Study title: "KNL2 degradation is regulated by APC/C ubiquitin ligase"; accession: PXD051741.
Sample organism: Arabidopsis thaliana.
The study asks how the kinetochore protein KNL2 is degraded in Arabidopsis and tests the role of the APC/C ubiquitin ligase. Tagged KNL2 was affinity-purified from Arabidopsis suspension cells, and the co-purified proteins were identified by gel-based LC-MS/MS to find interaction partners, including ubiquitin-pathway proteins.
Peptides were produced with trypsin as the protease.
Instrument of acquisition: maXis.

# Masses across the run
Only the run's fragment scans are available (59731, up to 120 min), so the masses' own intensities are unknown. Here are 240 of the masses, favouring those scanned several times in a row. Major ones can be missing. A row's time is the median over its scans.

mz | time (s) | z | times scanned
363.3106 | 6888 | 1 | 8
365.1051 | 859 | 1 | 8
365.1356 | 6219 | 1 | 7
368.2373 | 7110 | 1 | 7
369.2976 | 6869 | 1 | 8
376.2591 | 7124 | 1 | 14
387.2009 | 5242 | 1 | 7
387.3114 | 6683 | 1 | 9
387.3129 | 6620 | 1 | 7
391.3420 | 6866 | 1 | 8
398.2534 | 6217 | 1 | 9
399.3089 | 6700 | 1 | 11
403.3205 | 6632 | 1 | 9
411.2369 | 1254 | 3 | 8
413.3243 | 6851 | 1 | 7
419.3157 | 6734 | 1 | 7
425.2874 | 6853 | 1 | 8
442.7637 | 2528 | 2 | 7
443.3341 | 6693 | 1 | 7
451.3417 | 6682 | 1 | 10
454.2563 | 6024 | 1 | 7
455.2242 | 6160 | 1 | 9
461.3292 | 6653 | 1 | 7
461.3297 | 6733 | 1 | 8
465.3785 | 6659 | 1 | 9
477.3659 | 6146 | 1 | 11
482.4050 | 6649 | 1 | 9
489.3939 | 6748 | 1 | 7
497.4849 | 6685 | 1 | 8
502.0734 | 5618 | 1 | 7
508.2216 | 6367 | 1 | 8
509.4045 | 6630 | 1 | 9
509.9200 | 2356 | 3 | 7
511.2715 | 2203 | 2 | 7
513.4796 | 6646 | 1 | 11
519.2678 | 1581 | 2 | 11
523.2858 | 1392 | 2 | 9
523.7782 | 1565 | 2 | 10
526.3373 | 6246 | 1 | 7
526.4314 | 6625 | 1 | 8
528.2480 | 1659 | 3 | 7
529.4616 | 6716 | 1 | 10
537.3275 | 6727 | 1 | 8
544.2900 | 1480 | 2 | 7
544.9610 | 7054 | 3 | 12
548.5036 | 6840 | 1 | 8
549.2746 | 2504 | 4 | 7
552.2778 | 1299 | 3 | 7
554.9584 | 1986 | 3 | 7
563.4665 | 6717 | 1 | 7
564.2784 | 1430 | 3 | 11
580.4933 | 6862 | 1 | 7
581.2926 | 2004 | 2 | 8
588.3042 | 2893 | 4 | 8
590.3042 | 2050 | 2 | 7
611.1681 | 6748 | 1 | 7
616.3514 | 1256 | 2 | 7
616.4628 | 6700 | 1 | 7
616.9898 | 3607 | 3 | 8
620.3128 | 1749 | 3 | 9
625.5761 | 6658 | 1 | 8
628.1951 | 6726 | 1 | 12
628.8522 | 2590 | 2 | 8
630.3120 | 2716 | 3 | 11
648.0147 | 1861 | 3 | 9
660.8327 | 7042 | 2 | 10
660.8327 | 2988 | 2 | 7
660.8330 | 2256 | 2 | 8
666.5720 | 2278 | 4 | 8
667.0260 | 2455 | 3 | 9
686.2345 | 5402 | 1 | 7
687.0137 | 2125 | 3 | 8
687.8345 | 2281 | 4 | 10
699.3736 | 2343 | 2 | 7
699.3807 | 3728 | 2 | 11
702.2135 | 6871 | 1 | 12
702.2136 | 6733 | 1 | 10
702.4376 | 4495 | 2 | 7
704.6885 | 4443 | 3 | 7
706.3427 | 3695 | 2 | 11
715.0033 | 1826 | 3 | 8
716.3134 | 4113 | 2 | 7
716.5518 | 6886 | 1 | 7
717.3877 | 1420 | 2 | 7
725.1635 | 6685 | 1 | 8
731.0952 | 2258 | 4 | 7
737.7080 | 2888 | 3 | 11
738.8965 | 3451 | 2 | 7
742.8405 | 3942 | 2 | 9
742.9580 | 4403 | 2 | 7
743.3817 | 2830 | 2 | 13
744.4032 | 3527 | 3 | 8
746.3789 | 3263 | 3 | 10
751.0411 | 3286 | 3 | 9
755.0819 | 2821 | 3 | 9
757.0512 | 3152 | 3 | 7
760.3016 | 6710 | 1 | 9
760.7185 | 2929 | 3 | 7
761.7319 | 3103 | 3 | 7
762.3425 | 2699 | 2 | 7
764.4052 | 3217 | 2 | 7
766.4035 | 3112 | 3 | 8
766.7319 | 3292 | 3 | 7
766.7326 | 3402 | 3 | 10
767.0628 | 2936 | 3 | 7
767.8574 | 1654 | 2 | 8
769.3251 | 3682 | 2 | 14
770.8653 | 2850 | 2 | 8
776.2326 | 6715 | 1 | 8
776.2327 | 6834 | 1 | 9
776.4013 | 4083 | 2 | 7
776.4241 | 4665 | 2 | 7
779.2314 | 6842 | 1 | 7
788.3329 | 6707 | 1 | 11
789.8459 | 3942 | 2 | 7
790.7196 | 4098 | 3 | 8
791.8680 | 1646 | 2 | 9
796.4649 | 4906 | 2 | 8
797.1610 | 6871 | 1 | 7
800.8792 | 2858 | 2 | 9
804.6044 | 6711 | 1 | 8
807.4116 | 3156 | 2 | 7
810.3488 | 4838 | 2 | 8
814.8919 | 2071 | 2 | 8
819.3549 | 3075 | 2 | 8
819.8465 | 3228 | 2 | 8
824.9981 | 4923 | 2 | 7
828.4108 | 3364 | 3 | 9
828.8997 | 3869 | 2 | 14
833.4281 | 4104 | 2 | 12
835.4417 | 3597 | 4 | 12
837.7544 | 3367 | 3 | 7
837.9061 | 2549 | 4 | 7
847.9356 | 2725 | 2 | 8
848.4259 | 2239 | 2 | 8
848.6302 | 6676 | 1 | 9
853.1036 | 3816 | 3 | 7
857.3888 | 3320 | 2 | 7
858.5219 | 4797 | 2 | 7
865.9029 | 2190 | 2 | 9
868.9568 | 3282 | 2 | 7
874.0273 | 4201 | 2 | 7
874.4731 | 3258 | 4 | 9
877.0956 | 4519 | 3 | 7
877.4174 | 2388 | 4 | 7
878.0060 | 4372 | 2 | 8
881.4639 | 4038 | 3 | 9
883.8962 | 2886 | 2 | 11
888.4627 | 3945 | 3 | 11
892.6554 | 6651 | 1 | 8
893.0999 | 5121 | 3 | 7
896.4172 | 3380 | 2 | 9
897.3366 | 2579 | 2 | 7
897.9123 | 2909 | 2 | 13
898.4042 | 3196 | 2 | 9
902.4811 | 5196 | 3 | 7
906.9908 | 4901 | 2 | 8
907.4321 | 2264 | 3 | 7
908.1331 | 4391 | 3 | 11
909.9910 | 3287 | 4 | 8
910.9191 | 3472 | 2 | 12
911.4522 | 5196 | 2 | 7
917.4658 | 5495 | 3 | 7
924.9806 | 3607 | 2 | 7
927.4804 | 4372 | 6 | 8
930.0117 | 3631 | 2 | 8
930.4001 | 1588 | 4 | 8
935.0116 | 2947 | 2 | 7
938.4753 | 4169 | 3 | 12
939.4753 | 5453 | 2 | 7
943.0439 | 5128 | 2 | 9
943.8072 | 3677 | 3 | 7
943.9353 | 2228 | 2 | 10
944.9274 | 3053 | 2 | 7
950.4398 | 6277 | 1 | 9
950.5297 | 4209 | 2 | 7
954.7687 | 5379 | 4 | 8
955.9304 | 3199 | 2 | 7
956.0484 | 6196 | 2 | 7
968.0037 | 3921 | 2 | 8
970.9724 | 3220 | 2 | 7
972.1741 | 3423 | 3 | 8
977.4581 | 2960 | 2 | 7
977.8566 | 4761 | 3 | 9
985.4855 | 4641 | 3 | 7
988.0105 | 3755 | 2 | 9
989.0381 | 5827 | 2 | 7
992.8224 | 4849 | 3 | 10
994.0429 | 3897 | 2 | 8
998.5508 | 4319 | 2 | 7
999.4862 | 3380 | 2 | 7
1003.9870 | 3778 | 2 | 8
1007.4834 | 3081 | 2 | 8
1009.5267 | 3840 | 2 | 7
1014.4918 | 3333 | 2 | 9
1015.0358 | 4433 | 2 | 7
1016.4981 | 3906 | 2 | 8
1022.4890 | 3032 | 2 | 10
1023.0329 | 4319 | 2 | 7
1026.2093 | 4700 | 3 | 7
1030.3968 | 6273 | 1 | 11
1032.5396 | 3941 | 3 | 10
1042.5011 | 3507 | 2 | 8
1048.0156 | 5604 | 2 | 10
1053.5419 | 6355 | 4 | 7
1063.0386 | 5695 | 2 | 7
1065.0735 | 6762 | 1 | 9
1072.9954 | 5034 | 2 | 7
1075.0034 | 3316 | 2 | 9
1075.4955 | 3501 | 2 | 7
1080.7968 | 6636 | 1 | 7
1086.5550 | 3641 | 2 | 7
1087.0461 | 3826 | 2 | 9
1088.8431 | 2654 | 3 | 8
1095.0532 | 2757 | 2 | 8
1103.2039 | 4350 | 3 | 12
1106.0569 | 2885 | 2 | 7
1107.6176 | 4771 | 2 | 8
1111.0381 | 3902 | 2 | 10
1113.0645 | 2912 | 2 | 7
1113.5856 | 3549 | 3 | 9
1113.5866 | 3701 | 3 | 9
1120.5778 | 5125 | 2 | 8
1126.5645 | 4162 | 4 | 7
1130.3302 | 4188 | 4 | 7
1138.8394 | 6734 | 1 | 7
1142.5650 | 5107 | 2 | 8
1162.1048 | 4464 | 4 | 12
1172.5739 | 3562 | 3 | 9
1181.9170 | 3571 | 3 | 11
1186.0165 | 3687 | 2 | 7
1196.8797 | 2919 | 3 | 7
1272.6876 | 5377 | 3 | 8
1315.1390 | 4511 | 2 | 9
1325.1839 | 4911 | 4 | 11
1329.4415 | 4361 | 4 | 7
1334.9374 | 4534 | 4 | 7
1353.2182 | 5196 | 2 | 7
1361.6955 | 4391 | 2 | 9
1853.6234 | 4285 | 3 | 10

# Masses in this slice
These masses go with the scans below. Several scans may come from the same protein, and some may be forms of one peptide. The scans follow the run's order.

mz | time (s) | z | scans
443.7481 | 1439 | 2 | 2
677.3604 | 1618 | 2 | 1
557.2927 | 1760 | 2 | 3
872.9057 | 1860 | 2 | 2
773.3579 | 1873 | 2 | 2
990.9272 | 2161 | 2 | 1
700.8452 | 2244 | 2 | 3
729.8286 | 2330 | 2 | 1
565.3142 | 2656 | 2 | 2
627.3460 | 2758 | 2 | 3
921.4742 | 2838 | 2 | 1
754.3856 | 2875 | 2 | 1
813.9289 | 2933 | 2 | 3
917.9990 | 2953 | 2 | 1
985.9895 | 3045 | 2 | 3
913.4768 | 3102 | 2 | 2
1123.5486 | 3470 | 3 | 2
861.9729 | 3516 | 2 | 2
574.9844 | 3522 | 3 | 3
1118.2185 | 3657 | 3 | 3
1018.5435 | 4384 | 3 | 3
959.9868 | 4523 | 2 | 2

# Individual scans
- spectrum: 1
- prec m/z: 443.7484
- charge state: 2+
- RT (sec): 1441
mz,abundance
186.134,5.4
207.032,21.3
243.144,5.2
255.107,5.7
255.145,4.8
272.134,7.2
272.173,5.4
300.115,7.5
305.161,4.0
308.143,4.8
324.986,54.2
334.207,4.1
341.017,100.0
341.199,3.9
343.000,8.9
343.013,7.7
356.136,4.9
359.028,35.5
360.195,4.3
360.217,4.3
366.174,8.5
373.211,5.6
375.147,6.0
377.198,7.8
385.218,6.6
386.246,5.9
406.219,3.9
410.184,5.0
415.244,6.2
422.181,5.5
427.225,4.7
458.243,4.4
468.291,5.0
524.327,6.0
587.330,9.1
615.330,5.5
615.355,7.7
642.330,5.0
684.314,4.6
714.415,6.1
Top hit: DRFPVPR - very likely
Peak labels: 272.17 (y2+); 468.29 (y4+); 615.36 (y5+); 272.13 (b2+); 615.33 (b5+); 255.15 (y2-NH3+); 255.11 (b2-NH3+); 587.33 (a5+)

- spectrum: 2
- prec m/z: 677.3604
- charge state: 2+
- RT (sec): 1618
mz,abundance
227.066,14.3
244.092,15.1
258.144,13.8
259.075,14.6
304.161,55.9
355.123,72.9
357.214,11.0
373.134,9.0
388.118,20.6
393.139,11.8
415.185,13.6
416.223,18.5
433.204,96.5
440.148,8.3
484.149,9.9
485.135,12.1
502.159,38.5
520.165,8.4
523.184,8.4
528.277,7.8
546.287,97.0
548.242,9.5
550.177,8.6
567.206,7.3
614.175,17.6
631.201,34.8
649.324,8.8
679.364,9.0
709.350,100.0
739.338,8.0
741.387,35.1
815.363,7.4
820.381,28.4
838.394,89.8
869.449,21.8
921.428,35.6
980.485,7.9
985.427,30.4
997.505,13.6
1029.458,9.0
Top hit: SVAVQQPIDGSPR - very likely
Peak labels: 416.22 (y4+); 741.39 (y7+); 869.45 (y8+); 997.51 (y9+); 258.14 (b3+); 357.21 (b4+); 980.49 (y9-NH3+)

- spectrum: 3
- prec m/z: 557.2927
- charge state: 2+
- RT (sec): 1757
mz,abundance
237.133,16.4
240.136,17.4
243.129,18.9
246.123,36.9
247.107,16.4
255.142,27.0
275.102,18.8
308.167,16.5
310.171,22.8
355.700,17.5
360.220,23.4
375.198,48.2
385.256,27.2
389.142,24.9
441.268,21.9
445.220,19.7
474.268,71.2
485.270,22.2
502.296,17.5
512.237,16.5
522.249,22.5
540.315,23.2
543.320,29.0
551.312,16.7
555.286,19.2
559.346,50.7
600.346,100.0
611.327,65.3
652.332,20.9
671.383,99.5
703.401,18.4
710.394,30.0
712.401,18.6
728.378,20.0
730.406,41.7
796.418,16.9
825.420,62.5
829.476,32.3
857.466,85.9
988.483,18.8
Top hit: QQWAGSAIPR - near certain
Peak labels: 385.26 (y3+); 543.32 (y5+); 600.35 (y6+); 671.38 (y7+); 857.47 (y8+); 255.14 (y2-NH3+)

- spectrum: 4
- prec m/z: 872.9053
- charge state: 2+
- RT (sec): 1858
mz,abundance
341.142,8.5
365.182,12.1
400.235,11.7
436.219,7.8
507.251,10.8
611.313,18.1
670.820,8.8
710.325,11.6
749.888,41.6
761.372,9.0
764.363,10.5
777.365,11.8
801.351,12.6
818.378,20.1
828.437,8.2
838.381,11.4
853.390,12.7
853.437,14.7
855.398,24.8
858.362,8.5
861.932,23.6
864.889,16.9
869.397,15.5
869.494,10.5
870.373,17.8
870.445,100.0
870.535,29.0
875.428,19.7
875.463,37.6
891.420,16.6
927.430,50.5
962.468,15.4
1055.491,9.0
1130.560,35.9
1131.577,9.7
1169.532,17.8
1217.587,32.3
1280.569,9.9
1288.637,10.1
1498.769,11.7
Top hit: NLGYQNQPEHQAFAQ - very likely
Peak labels: 365.18 (y3+); 436.22 (y4+); 927.43 (y8+); 1055.49 (y9+); 1169.53 (y10+); 818.38 (b7+); 1280.57 (y11-NH3+); 801.35 (b7-NH3+)

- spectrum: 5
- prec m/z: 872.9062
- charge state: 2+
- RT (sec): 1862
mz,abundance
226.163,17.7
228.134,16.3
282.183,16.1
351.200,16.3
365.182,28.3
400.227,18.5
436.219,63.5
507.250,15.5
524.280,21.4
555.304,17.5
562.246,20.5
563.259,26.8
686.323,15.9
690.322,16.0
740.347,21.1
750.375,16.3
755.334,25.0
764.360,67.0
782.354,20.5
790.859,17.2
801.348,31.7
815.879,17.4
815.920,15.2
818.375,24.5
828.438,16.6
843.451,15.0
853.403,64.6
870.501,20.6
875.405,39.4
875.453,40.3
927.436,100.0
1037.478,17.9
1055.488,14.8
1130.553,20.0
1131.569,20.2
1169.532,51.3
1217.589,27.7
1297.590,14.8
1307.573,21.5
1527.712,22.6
The same precursor as scan 4 and at about the same time. Recurring here: that scan's b7+, y3+, y4+, y8+, y9+ and y10+.
Top hit: NLGYQNQPEHQAFAQ - near certain
Peak labels: 365.18 (y3+); 436.22 (y4+); 927.44 (y8+); 1055.49 (y9+); 1169.53 (y10+); 1297.59 (y11+); 815.88 (y14++); 228.13 (b2+); 690.32 (b6+); 818.38 (b7+); 1527.71 (b13+); 764.36 (b13++); 1037.48 (y9-H2O+); 801.35 (b7-NH3+); 790.86 (b14-H2O++); 563.26 (int(PEHQA))

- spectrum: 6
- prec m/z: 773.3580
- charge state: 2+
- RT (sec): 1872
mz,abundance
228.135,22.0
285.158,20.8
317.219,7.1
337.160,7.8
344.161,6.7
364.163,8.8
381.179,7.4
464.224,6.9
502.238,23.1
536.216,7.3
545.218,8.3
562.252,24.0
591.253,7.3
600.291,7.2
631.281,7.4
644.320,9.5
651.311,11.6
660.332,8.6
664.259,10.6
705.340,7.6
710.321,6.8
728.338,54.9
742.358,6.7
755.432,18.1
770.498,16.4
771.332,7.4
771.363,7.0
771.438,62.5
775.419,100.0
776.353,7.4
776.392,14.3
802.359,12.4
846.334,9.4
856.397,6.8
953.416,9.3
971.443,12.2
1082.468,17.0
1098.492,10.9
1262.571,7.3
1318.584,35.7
Relative to scan 5, the neutral mass is about 199.10 Da lighter. The peaks in common include scan 5's b2+. Shifted by that mass: scan 5's y8+ to 728.34 (y6+ here), y9+ to 856.40 (y7+ here), y11+ to 1098.49 (y9+ here).
Top hit: NLGYQNQPEHQAF - near certain
Peak labels: 502.24 (y4+); 631.28 (y5+); 728.34 (y6+); 856.40 (y7+); 1098.49 (y9+); 1318.58 (y11+); 228.14 (b2+); 285.16 (b3+); 710.32 (y6-H2O+); 953.42 (y8-NH3+); 337.16 (int(HQA)); 364.16 (int(PEH))

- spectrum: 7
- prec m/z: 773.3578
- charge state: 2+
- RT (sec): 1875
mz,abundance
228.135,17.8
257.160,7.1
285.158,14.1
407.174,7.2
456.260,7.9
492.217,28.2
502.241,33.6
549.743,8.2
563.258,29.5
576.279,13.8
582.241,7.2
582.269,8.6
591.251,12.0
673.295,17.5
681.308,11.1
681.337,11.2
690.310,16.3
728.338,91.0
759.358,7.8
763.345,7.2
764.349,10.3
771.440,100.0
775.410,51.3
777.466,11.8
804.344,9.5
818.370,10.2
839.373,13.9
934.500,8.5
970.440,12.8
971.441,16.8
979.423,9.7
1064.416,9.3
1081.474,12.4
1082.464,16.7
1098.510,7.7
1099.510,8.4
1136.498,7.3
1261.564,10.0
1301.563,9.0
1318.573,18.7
Same precursor as scan 6 and at about the same time. Shared peaks include that scan's b2+, b3+, y4+, y6+, y9+ and y11+.
Top hit: NLGYQNQPEHQAF - near certain
Peak labels: 502.24 (y4+); 728.34 (y6+); 970.44 (y8+); 1098.51 (y9+); 549.74 (y9++); 1261.56 (y10+); 1318.57 (y11+); 228.14 (b2+); 285.16 (b3+); 576.28 (b5+); 690.31 (b6+); 818.37 (b7+); 839.37 (y7-NH3+); 1081.47 (y9-NH3+); 1301.56 (y11-NH3+); 673.30 (b6-NH3+); 582.27 (b10-H2O++); 257.16 (a3+); 764.35 (precursor-H2O++); 563.26 (int(PEHQA)); 1099.51 (y9+ M+1)

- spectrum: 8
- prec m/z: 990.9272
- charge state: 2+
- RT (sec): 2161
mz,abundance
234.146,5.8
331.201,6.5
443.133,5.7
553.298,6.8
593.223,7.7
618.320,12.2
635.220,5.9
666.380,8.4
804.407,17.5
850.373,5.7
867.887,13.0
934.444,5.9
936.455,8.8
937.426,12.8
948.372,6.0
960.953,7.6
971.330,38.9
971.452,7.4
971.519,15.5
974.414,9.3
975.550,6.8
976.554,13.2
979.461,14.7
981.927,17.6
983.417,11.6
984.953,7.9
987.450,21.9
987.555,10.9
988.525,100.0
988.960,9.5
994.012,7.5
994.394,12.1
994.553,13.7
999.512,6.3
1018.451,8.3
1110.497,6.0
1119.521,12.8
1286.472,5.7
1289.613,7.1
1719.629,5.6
Top hit: EDESSSGGLDAESVAESSPK - very likely
Peak labels: 331.20 (y3+); 618.32 (y6+); 804.41 (y8+); 1119.52 (y11+); 1289.61 (y13+); 635.22 (b6+); 987.45 (y10-NH3+); 443.13 (b4-H2O+); 981.93 (precursor-H2O++)

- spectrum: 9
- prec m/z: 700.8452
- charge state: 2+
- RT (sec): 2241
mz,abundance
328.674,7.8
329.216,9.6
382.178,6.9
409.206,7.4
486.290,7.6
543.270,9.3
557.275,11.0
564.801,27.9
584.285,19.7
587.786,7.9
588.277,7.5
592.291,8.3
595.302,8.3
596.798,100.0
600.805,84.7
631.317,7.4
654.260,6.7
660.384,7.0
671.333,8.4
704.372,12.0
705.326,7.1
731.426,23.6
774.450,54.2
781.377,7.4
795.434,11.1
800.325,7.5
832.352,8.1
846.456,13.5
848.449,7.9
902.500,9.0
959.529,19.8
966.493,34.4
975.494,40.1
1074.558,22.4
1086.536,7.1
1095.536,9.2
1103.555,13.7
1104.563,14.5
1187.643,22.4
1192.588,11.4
Top hit: EAPQEDAQMIIR - near certain
Peak labels: 660.38 (y5+); 731.43 (y6+); 846.46 (y7+); 975.49 (y8+); 1103.56 (y9+); 600.81 (y10++); 1086.54 (y9-NH3+); 543.27 (y9-H2O++); 592.29 (y10-NH3++); 1104.56 (y9+ M+1)

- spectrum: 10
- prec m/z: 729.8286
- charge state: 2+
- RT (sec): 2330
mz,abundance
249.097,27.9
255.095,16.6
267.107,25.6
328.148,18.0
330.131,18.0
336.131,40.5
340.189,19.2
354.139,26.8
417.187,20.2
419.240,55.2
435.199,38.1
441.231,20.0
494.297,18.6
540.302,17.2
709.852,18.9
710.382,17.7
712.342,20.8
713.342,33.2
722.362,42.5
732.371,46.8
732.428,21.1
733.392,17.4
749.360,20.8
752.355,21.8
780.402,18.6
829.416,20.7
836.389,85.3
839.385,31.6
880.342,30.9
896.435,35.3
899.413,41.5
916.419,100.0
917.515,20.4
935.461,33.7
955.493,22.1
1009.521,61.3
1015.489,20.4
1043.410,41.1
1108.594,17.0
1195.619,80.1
Top hit: ASDYSVSSAGDPFR - very likely
Peak labels: 419.24 (y3+); 749.36 (y7+); 836.39 (y8+); 935.46 (y9+)

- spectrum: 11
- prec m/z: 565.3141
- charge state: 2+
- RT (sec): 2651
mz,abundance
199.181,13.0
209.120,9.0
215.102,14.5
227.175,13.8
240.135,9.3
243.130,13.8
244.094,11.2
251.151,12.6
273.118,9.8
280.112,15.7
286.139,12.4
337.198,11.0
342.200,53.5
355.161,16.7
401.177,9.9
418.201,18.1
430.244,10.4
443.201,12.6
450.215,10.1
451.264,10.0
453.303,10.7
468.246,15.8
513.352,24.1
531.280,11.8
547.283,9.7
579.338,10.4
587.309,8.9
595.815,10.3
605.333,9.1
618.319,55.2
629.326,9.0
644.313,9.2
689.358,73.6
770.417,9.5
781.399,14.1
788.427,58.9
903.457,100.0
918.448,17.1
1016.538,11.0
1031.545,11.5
Top hit: LLDVASIGADR - near certain
Peak labels: 418.20 (y4+); 531.28 (y5+); 618.32 (y6+); 689.36 (y7+); 788.43 (y8+); 903.46 (y9+); 1016.54 (y10+); 227.18 (b2+); 342.20 (b3+); 273.12 (y2-NH3+); 401.18 (y4-NH3+); 770.42 (y8-H2O+); 199.18 (a2+); 215.10 (int(DV)); 244.09 (int(GAD)); 286.14 (int(DVA))

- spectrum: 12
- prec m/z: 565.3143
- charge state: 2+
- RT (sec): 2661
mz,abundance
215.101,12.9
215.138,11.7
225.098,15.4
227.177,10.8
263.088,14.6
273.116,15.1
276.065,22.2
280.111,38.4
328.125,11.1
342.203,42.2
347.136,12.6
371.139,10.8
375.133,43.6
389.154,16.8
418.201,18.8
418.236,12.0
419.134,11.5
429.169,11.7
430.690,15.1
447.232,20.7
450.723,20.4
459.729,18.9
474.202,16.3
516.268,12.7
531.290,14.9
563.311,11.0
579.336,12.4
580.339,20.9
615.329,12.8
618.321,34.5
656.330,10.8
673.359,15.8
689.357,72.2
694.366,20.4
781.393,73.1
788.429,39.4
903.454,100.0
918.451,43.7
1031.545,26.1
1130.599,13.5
The same precursor as scan 11 and at about the same time. The peaks in common include that scan's b2+, b3+, y4+, y5+, y6+, y7+, y8+ and y9+.
Top hit: LLDVASIGADR - near certain
Peak labels: 418.20 (y4+); 531.29 (y5+); 618.32 (y6+); 689.36 (y7+); 788.43 (y8+); 903.45 (y9+); 227.18 (b2+); 342.20 (b3+); 273.12 (y2-NH3+)

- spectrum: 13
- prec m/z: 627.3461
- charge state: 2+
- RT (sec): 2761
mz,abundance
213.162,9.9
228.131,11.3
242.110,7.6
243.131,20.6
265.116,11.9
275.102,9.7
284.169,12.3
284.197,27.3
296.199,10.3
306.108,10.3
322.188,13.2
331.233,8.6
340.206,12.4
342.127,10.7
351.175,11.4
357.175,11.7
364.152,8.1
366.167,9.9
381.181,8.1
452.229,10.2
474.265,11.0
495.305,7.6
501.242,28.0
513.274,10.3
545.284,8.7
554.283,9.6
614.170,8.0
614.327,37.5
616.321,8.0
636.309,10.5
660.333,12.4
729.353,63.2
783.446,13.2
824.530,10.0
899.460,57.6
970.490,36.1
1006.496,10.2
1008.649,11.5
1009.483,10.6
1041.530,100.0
Top hit: none found

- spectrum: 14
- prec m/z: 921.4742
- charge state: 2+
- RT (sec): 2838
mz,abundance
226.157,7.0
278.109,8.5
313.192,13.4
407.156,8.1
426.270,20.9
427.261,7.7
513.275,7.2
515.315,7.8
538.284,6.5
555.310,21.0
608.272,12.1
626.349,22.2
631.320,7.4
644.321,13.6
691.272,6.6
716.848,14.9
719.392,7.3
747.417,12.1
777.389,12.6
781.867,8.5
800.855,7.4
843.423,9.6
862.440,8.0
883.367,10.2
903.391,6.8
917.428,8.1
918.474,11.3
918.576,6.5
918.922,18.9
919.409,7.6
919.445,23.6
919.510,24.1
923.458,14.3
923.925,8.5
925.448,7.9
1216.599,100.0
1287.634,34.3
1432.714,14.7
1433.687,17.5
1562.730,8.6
Top hit: AQLLEAPQEDAQM[Oxidation]IIR - very likely
Peak labels: 747.42 (y6+); 862.44 (y7+); 1216.60 (y10+); 1287.63 (y11+); 644.32 (y11++); 426.27 (b4+); 555.31 (b5+); 626.35 (b6+); 538.28 (b5-NH3+)

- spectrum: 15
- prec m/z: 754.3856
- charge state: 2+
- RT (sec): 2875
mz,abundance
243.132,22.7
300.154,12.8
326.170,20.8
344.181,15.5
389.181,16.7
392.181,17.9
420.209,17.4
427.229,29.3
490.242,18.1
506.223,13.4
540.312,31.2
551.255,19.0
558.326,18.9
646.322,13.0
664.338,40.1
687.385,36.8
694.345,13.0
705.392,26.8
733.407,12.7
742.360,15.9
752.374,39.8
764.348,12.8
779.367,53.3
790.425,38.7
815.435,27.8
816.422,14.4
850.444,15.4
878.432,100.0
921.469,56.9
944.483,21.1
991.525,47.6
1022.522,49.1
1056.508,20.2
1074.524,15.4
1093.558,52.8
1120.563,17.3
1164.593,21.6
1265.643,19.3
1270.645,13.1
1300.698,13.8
Top hit: LETAATMGSLLDGTK - near certain
Peak labels: 420.21 (y4+); 733.41 (y7+); 790.43 (y8+); 921.47 (y9+); 1022.52 (y10+); 1093.56 (y11+); 1164.59 (y12+); 1265.64 (y13+); 243.13 (b2+); 344.18 (b3+); 326.17 (b3-H2O+)

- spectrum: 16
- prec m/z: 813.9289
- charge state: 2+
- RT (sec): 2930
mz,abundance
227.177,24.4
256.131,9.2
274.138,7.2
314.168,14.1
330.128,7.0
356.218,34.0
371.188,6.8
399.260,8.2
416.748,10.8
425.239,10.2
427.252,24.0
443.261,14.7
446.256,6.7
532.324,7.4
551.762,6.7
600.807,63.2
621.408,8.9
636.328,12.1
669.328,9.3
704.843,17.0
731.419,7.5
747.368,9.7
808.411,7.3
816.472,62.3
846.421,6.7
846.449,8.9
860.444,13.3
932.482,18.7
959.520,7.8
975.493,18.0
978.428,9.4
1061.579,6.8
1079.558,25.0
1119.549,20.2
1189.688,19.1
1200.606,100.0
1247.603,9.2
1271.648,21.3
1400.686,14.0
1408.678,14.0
Compared with scan 9, this peptide measures about 226.17 Da heavier. Recurring here: that scan's y6+, y7+, y8+ and y10++.
Top hit: LLEAPQEDAQMIIR - near certain
Peak labels: 532.32 (y4+); 731.42 (y6+); 846.45 (y7+); 975.49 (y8+); 1200.61 (y10+); 600.81 (y10++); 1271.65 (y11+); 636.33 (y11++); 1400.69 (y12+); 227.18 (b2+); 356.22 (b3+); 427.25 (b4+); 399.26 (a4+)

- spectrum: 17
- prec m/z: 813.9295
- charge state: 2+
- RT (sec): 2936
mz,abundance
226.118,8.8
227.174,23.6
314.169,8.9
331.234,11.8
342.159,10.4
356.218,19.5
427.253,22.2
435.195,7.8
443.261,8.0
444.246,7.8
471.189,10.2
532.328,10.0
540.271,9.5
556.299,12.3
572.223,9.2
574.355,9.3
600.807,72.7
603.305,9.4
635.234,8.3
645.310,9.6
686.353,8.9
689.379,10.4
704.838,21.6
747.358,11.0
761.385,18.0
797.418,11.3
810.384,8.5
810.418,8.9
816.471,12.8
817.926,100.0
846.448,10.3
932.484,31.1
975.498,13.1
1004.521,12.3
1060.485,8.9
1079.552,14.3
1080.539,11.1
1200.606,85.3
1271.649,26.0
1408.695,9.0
The same precursor as scan 16 and at about the same time. Shared peaks include that scan's b3+, b4+, y4+, y7+, y8+, y10+, y10++ and y11+.
Top hit: LLEAPQEDAQMIIR - very likely
Peak labels: 532.33 (y4+); 846.45 (y7+); 975.50 (y8+); 1200.61 (y10+); 600.81 (y10++); 1271.65 (y11+); 227.17 (b2+); 356.22 (b3+); 427.25 (b4+); 314.17 (int(LEA))

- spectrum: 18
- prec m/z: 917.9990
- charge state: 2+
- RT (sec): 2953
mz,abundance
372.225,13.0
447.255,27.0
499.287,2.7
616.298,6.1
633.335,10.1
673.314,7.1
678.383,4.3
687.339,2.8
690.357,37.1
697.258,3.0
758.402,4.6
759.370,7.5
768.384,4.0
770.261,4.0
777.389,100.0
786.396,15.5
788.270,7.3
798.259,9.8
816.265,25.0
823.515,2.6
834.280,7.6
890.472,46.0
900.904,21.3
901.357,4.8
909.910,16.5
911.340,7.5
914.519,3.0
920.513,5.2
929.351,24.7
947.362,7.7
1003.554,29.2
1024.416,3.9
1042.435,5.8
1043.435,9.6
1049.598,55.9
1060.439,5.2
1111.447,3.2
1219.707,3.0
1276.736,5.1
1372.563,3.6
Top hit: AVATDTGGIPEPLAAVPGAK - very likely
Peak labels: 372.23 (y4+); 823.52 (y9+); 1049.60 (y11+); 1219.71 (y13+); 1276.74 (y14+); 616.30 (b7+); 673.31 (b8+); 786.40 (b9+); 768.38 (b9-H2O+); 758.40 (a9+)

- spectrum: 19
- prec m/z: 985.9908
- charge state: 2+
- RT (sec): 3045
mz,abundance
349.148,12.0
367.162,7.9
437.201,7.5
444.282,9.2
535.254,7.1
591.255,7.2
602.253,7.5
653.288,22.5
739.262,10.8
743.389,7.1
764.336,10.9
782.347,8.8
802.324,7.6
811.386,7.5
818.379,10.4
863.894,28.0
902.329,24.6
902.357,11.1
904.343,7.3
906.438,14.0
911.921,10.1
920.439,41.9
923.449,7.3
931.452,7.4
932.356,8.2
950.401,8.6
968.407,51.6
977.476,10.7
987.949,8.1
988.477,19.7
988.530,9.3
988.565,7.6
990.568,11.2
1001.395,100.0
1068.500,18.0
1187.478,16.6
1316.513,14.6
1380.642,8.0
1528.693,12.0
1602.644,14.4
Top hit: NLGYQNQPEHQAFAQLL - likely
Peak labels: 444.28 (y4+); 818.38 (b7+); 1380.64 (b12+); 863.89 (b15++); 920.44 (b16++); 911.92 (b16-NH3++); 977.48 (precursor-NH3++)

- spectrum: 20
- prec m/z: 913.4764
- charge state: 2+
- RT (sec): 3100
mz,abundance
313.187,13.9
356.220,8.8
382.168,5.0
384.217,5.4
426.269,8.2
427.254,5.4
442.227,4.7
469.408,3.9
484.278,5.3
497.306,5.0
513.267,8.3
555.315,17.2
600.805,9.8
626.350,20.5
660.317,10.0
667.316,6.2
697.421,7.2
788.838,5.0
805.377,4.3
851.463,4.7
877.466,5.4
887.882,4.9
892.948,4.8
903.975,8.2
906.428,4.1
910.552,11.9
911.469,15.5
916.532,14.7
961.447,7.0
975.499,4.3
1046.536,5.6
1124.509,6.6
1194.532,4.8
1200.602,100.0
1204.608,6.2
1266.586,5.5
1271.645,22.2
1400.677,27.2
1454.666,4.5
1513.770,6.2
Against scan 14, the neutral mass is about 16.00 Da lighter. Shared peaks include scan 14's b4+, b5+ and b6+. Moved by the same mass: scan 14's y10+ to 1200.60, y11+ to 1271.65.
Top hit: AQLLEAPQEDAQMIIR - very likely
Peak labels: 975.50 (y8+); 1200.60 (y10+); 600.81 (y10++); 1271.65 (y11+); 1400.68 (y12+); 1513.77 (y13+); 313.19 (b3+); 426.27 (b4+); 555.32 (b5+); 626.35 (b6+); 851.46 (b8+); 356.22 (int(LLE)); 427.25 (int(LLEA)); 484.28 (int(QLLE))

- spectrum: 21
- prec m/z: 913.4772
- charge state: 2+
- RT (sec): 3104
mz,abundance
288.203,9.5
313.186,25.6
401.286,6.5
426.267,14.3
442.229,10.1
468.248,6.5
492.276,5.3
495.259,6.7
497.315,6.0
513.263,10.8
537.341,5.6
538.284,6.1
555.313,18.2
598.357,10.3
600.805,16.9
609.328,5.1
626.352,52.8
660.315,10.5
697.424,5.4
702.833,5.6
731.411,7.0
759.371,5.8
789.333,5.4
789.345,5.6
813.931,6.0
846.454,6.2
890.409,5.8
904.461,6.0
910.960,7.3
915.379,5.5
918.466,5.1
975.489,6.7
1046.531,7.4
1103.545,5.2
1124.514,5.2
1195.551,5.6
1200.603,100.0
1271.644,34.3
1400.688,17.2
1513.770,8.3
The same precursor as scan 20 and at about the same time. Shared peaks include that scan's b5+, b6+, y8+, y10+, y10++, y11+, y12+ and y13+.
Top hit: AQLLEAPQEDAQMIIR - near certain
Peak labels: 288.20 (y2+); 401.29 (y3+); 731.41 (y6+); 846.45 (y7+); 975.49 (y8+); 1103.55 (y9+); 1200.60 (y10+); 600.81 (y10++); 1271.64 (y11+); 1400.69 (y12+); 1513.77 (y13+); 813.93 (y14++); 313.19 (b3+); 426.27 (b4+); 555.31 (b5+); 626.35 (b6+); 538.28 (b5-NH3+); 609.33 (b6-NH3+); 598.36 (a6+); 904.46 (precursor-H2O++)

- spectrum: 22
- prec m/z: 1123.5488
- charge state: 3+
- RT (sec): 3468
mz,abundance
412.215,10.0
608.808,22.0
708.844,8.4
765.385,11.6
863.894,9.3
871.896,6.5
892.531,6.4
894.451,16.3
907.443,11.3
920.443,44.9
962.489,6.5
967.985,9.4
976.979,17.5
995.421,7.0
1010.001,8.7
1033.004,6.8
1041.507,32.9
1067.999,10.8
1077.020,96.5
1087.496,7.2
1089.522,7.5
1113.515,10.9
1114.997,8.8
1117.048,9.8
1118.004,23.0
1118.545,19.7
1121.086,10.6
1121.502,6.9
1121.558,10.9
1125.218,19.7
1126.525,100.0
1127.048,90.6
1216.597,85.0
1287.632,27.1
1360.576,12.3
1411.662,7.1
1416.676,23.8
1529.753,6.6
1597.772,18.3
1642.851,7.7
Top hit: NLGYQNQPEHQAFAQLLEAPQEDAQM[Oxidation]IIR - toss-up
Peak labels: 1216.60 (y10+); 608.81 (y10++); 1287.63 (y11+); 1416.68 (y12+); 708.84 (y12++); 1529.75 (y13+); 765.39 (y13++); 1642.85 (y14+); 863.89 (b15++); 920.44 (b16++); 976.98 (b17++); 1041.51 (b18++); 1077.02 (b19++); 1597.77 (b28++); 967.99 (b17-H2O++); 1033.00 (b18-NH3++); 1117.05 (b20-NH3++)

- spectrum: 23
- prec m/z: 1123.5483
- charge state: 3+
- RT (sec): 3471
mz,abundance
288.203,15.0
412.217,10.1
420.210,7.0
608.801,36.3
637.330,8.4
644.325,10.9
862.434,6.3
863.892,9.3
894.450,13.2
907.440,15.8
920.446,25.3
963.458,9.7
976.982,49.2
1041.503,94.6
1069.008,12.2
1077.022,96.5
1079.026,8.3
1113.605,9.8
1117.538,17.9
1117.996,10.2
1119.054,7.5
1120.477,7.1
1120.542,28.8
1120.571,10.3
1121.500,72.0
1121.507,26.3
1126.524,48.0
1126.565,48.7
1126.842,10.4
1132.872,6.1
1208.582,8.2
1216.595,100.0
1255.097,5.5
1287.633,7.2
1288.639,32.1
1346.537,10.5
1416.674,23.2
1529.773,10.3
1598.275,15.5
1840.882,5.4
Relative to scan 14, the neutral mass is about 1526.69 Da heavier. The peaks in common include that scan's y10+, y11+ and y11++.
Top hit: NLGYQNQPEHQAFAQLLEAPQEDAQM[Oxidation]IIR - very likely
Peak labels: 288.20 (y2+); 1216.60 (y10+); 608.80 (y10++); 1287.63 (y11+); 644.33 (y11++); 1416.67 (y12+); 863.89 (b15++); 920.45 (b16++); 976.98 (b17++); 1041.50 (b18++); 1077.02 (b19++); 1117.54 (precursor-H2O+++)

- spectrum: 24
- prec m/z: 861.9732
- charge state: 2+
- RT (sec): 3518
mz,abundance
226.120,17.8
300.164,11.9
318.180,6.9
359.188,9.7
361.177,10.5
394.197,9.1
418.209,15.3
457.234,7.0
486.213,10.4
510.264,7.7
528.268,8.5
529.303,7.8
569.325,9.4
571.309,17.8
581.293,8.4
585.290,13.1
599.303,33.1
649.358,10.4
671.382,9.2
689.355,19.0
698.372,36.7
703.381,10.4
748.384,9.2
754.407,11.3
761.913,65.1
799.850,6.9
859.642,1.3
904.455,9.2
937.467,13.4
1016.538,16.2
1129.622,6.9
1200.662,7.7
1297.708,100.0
Relative to scan 11, this peptide measures about 593.32 Da heavier. Recurring here: scan 11's y4+, y7+ and y10+.
Top hit: SLPQPALLDVASIGADR - near certain
Peak labels: 361.18 (y3+); 418.21 (y4+); 689.36 (y7+); 1016.54 (y10+); 1129.62 (y11+); 1200.66 (y12+); 1297.71 (y13+); 649.36 (y13++); 761.91 (y15++); 226.12 (int(PQ))

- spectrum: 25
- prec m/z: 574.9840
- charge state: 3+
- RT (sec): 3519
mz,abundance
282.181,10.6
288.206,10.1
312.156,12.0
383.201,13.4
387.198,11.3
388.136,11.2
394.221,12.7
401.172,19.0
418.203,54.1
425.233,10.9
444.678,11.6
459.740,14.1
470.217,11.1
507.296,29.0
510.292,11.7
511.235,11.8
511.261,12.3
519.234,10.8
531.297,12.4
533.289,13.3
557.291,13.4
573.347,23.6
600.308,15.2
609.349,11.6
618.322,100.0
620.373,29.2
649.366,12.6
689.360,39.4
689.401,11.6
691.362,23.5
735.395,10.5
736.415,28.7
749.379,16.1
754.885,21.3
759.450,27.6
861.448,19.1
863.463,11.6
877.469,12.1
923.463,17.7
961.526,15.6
Same neutral mass as scan 24, at another charge and at about the same time. Recurring here: that scan's y4+, y7+ and y13++.
Top hit: SLPQPALLDVASIGADR - very likely
Peak labels: 418.20 (y4+); 531.30 (y5+); 618.32 (y6+); 689.36 (y7+); 649.37 (y13++); 401.17 (y4-NH3+); 600.31 (y6-H2O+); 689.40 (b7-H2O+); 282.18 (int(PAL)); 507.30 (int(PQPAL)); 510.29 (int(PALLD))

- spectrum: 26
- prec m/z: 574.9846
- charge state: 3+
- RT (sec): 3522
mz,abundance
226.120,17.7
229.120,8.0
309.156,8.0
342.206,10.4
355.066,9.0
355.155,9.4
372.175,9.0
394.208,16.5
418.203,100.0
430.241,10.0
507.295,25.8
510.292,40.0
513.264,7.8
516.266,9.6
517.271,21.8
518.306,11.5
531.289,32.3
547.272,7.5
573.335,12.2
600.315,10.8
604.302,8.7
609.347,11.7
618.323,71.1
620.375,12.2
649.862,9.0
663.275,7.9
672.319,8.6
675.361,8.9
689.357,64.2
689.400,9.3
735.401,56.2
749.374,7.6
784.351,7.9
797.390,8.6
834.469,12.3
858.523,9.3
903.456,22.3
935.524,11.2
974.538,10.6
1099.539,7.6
Same precursor as scan 25 and at about the same time. The peaks in common include scan 25's y4+, y5+, y6+ and y7+.
Top hit: SLPQPALLDVASIGADR - very likely
Peak labels: 418.20 (y4+); 531.29 (y5+); 618.32 (y6+); 689.36 (y7+); 903.46 (y9+); 935.52 (b9+); 600.32 (y6-H2O+); 689.40 (b7-H2O+); 226.12 (int(PQ)); 229.12 (int(LD)); 394.21 (int(PQPA)); 507.30 (int(PQPAL)); 510.29 (int(PALLD)); 620.38 (int(PQPALL))

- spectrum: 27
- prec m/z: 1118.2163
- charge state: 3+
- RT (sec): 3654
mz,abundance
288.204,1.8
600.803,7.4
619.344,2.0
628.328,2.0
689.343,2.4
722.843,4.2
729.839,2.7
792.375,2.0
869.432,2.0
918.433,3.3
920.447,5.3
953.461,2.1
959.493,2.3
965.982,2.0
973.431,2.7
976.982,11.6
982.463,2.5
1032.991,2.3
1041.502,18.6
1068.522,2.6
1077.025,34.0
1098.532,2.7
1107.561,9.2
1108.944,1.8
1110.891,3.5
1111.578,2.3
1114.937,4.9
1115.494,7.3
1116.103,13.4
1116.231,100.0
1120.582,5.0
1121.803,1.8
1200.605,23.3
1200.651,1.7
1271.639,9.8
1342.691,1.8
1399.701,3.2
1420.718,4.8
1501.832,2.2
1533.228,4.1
Against scan 23, the neutral mass is about 16.00 Da lighter. Recurring here: scan 23's b16++, b17++, b18++, b19++ and y2+. Moved by the same mass, divided by the ion's charge: scan 23's y10+ to 1200.61, y10++ to 600.80, y11+ to 1271.64.
Top hit: NLGYQNQPEHQAFAQLLEAPQEDAQMIIR - toss-up
Peak labels: 288.20 (y2+); 1200.61 (y10+); 600.80 (y10++); 1271.64 (y11+); 920.45 (b16++); 976.98 (b17++); 1041.50 (b18++); 1077.03 (b19++); 1533.23 (b27++); 869.43 (y15-NH3++); 1032.99 (b18-NH3++); 1068.52 (b19-NH3++)

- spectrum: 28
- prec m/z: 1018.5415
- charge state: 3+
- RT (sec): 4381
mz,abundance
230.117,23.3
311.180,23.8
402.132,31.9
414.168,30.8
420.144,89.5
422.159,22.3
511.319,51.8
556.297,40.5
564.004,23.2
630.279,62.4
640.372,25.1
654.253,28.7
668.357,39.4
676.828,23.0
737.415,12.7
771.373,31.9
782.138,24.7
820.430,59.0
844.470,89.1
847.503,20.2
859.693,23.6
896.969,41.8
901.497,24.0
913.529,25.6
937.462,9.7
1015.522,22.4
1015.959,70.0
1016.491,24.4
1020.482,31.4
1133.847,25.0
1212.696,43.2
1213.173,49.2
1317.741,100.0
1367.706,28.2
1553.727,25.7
Top hit: [Acetyl]-M[Oxidation]ETPLPPLSQLTPNPTPAAAVSSAIPAPVK - toss-up
Peak labels: 511.32 (y5+); 844.47 (y18++); 1212.70 (y25++); 1317.74 (y27++); 420.14 (b3+); 630.28 (b5+); 937.46 (b8+); 402.13 (b3-H2O+)

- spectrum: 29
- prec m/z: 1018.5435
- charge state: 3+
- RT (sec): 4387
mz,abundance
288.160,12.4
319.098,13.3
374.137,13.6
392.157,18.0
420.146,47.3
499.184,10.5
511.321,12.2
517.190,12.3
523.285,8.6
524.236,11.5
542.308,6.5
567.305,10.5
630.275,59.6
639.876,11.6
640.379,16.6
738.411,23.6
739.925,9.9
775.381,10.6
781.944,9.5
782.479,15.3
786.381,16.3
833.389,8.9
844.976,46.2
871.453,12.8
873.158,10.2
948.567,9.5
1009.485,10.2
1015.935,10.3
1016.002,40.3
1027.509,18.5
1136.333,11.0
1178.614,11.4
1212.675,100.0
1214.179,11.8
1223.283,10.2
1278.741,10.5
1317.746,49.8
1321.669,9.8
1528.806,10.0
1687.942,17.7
Top hit: [Acetyl]-M[Oxidation]ETPLPPLSQLTPNPTPAAAVSSAIPAPVK - very likely
Peak labels: 511.32 (y5+); 782.48 (y8+); 1278.74 (y14+); 639.88 (y14++); 1687.94 (y18+); 1212.68 (y25++); 1317.75 (y27++); 319.10 (b2+); 420.15 (b3+); 517.19 (b4+); 630.28 (b5+); 499.18 (b4-H2O+); 523.29 (int(PPLSQ)); 640.38 (y14++ M+1)

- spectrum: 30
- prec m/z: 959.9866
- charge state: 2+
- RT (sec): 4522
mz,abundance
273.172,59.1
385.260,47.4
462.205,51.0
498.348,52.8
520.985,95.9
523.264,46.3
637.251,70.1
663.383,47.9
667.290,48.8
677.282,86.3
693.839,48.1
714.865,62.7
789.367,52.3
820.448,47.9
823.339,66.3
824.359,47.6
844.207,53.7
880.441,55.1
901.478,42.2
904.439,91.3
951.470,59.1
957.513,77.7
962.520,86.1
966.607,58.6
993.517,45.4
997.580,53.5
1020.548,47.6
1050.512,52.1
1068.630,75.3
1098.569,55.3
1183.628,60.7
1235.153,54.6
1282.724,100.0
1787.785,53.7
Top hit: SDTWFVDALNQSGLLPR - very likely
Peak labels: 385.26 (y3+); 498.35 (y4+); 997.58 (y9+); 1068.63 (y10+); 1183.63 (y11+); 1282.72 (y12+); 637.25 (b5+); 951.47 (precursor-NH3++)

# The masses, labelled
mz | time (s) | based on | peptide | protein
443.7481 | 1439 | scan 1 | DRFPVPR | SEC23B
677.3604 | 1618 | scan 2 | SVAVQQPIDGSPR | PB1 domain-containing protein (A0A654F9N1)
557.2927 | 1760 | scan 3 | QQWAGSAIPR | FCA
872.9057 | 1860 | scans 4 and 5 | NLGYQNQPEHQAFAQ | SEC23B
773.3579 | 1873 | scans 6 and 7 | NLGYQNQPEHQAF | SEC23B
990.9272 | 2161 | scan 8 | EDESSSGGLDAESVAESSPK | PAH2
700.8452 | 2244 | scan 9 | EAPQEDAQMIIR | SEC23B
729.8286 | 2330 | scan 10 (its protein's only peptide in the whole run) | ASDYSVSSAGDPFR | AGD14 (rests on one peptide)
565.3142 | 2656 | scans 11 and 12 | LLDVASIGADR | SEC23B
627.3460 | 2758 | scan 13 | unknown | -
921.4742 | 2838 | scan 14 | AQLLEAPQEDAQM[Oxidation]IIR | SEC23B
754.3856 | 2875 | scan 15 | LETAATMGSLLDGTK | PB1 domain-containing protein (A0A654F9N1)
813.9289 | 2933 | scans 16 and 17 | LLEAPQEDAQMIIR | SEC23B
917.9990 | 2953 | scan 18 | AVATDTGGIPEPLAAVPGAK | PB1 domain-containing protein (A0A654F9N1)
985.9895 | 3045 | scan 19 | NLGYQNQPEHQAFAQLL (uncertain) | SEC23B, if the peptide is right
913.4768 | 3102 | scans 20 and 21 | AQLLEAPQEDAQMIIR | SEC23B
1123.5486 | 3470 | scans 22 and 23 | NLGYQNQPEHQAFAQLLEAPQEDAQM[Oxidation]IIR | SEC23B
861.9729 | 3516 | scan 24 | SLPQPALLDVASIGADR | SEC23B
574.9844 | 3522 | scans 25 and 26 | SLPQPALLDVASIGADR | SEC23B
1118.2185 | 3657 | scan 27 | NLGYQNQPEHQAFAQLLEAPQEDAQMIIR (uncertain) | SEC23B, if the peptide is right
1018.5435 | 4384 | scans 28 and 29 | [Acetyl]-M[Oxidation]ETPLPPLSQLTPNPTPAAAVSSAIPAPVK | PB1 domain-containing protein (A0A654F9N1)
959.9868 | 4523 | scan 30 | SDTWFVDALNQSGLLPR | PB1 domain-containing protein (A0A654F9N1)

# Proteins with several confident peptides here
- Scans 1, 4, 5, 6, 7, 9, 11, 12, 14, 16, 17, 20, 21, 23, 24, 25 and 26: 9 peptides of Protein transport protein SEC23 B (SEC23B, Q8H0S3). These scans cover residues 651-667 and 690-725 of its 783 residues. Scans 19, 22 and 27 may belong here too.
- Scans 2, 15, 18, 29 and 30: 5 peptides of PB1 domain-containing protein (At3g18230, A0A654F9N1). These scans cover residues 1-63 and 172-203 of its 666 residues. Scan 28 may belong here too.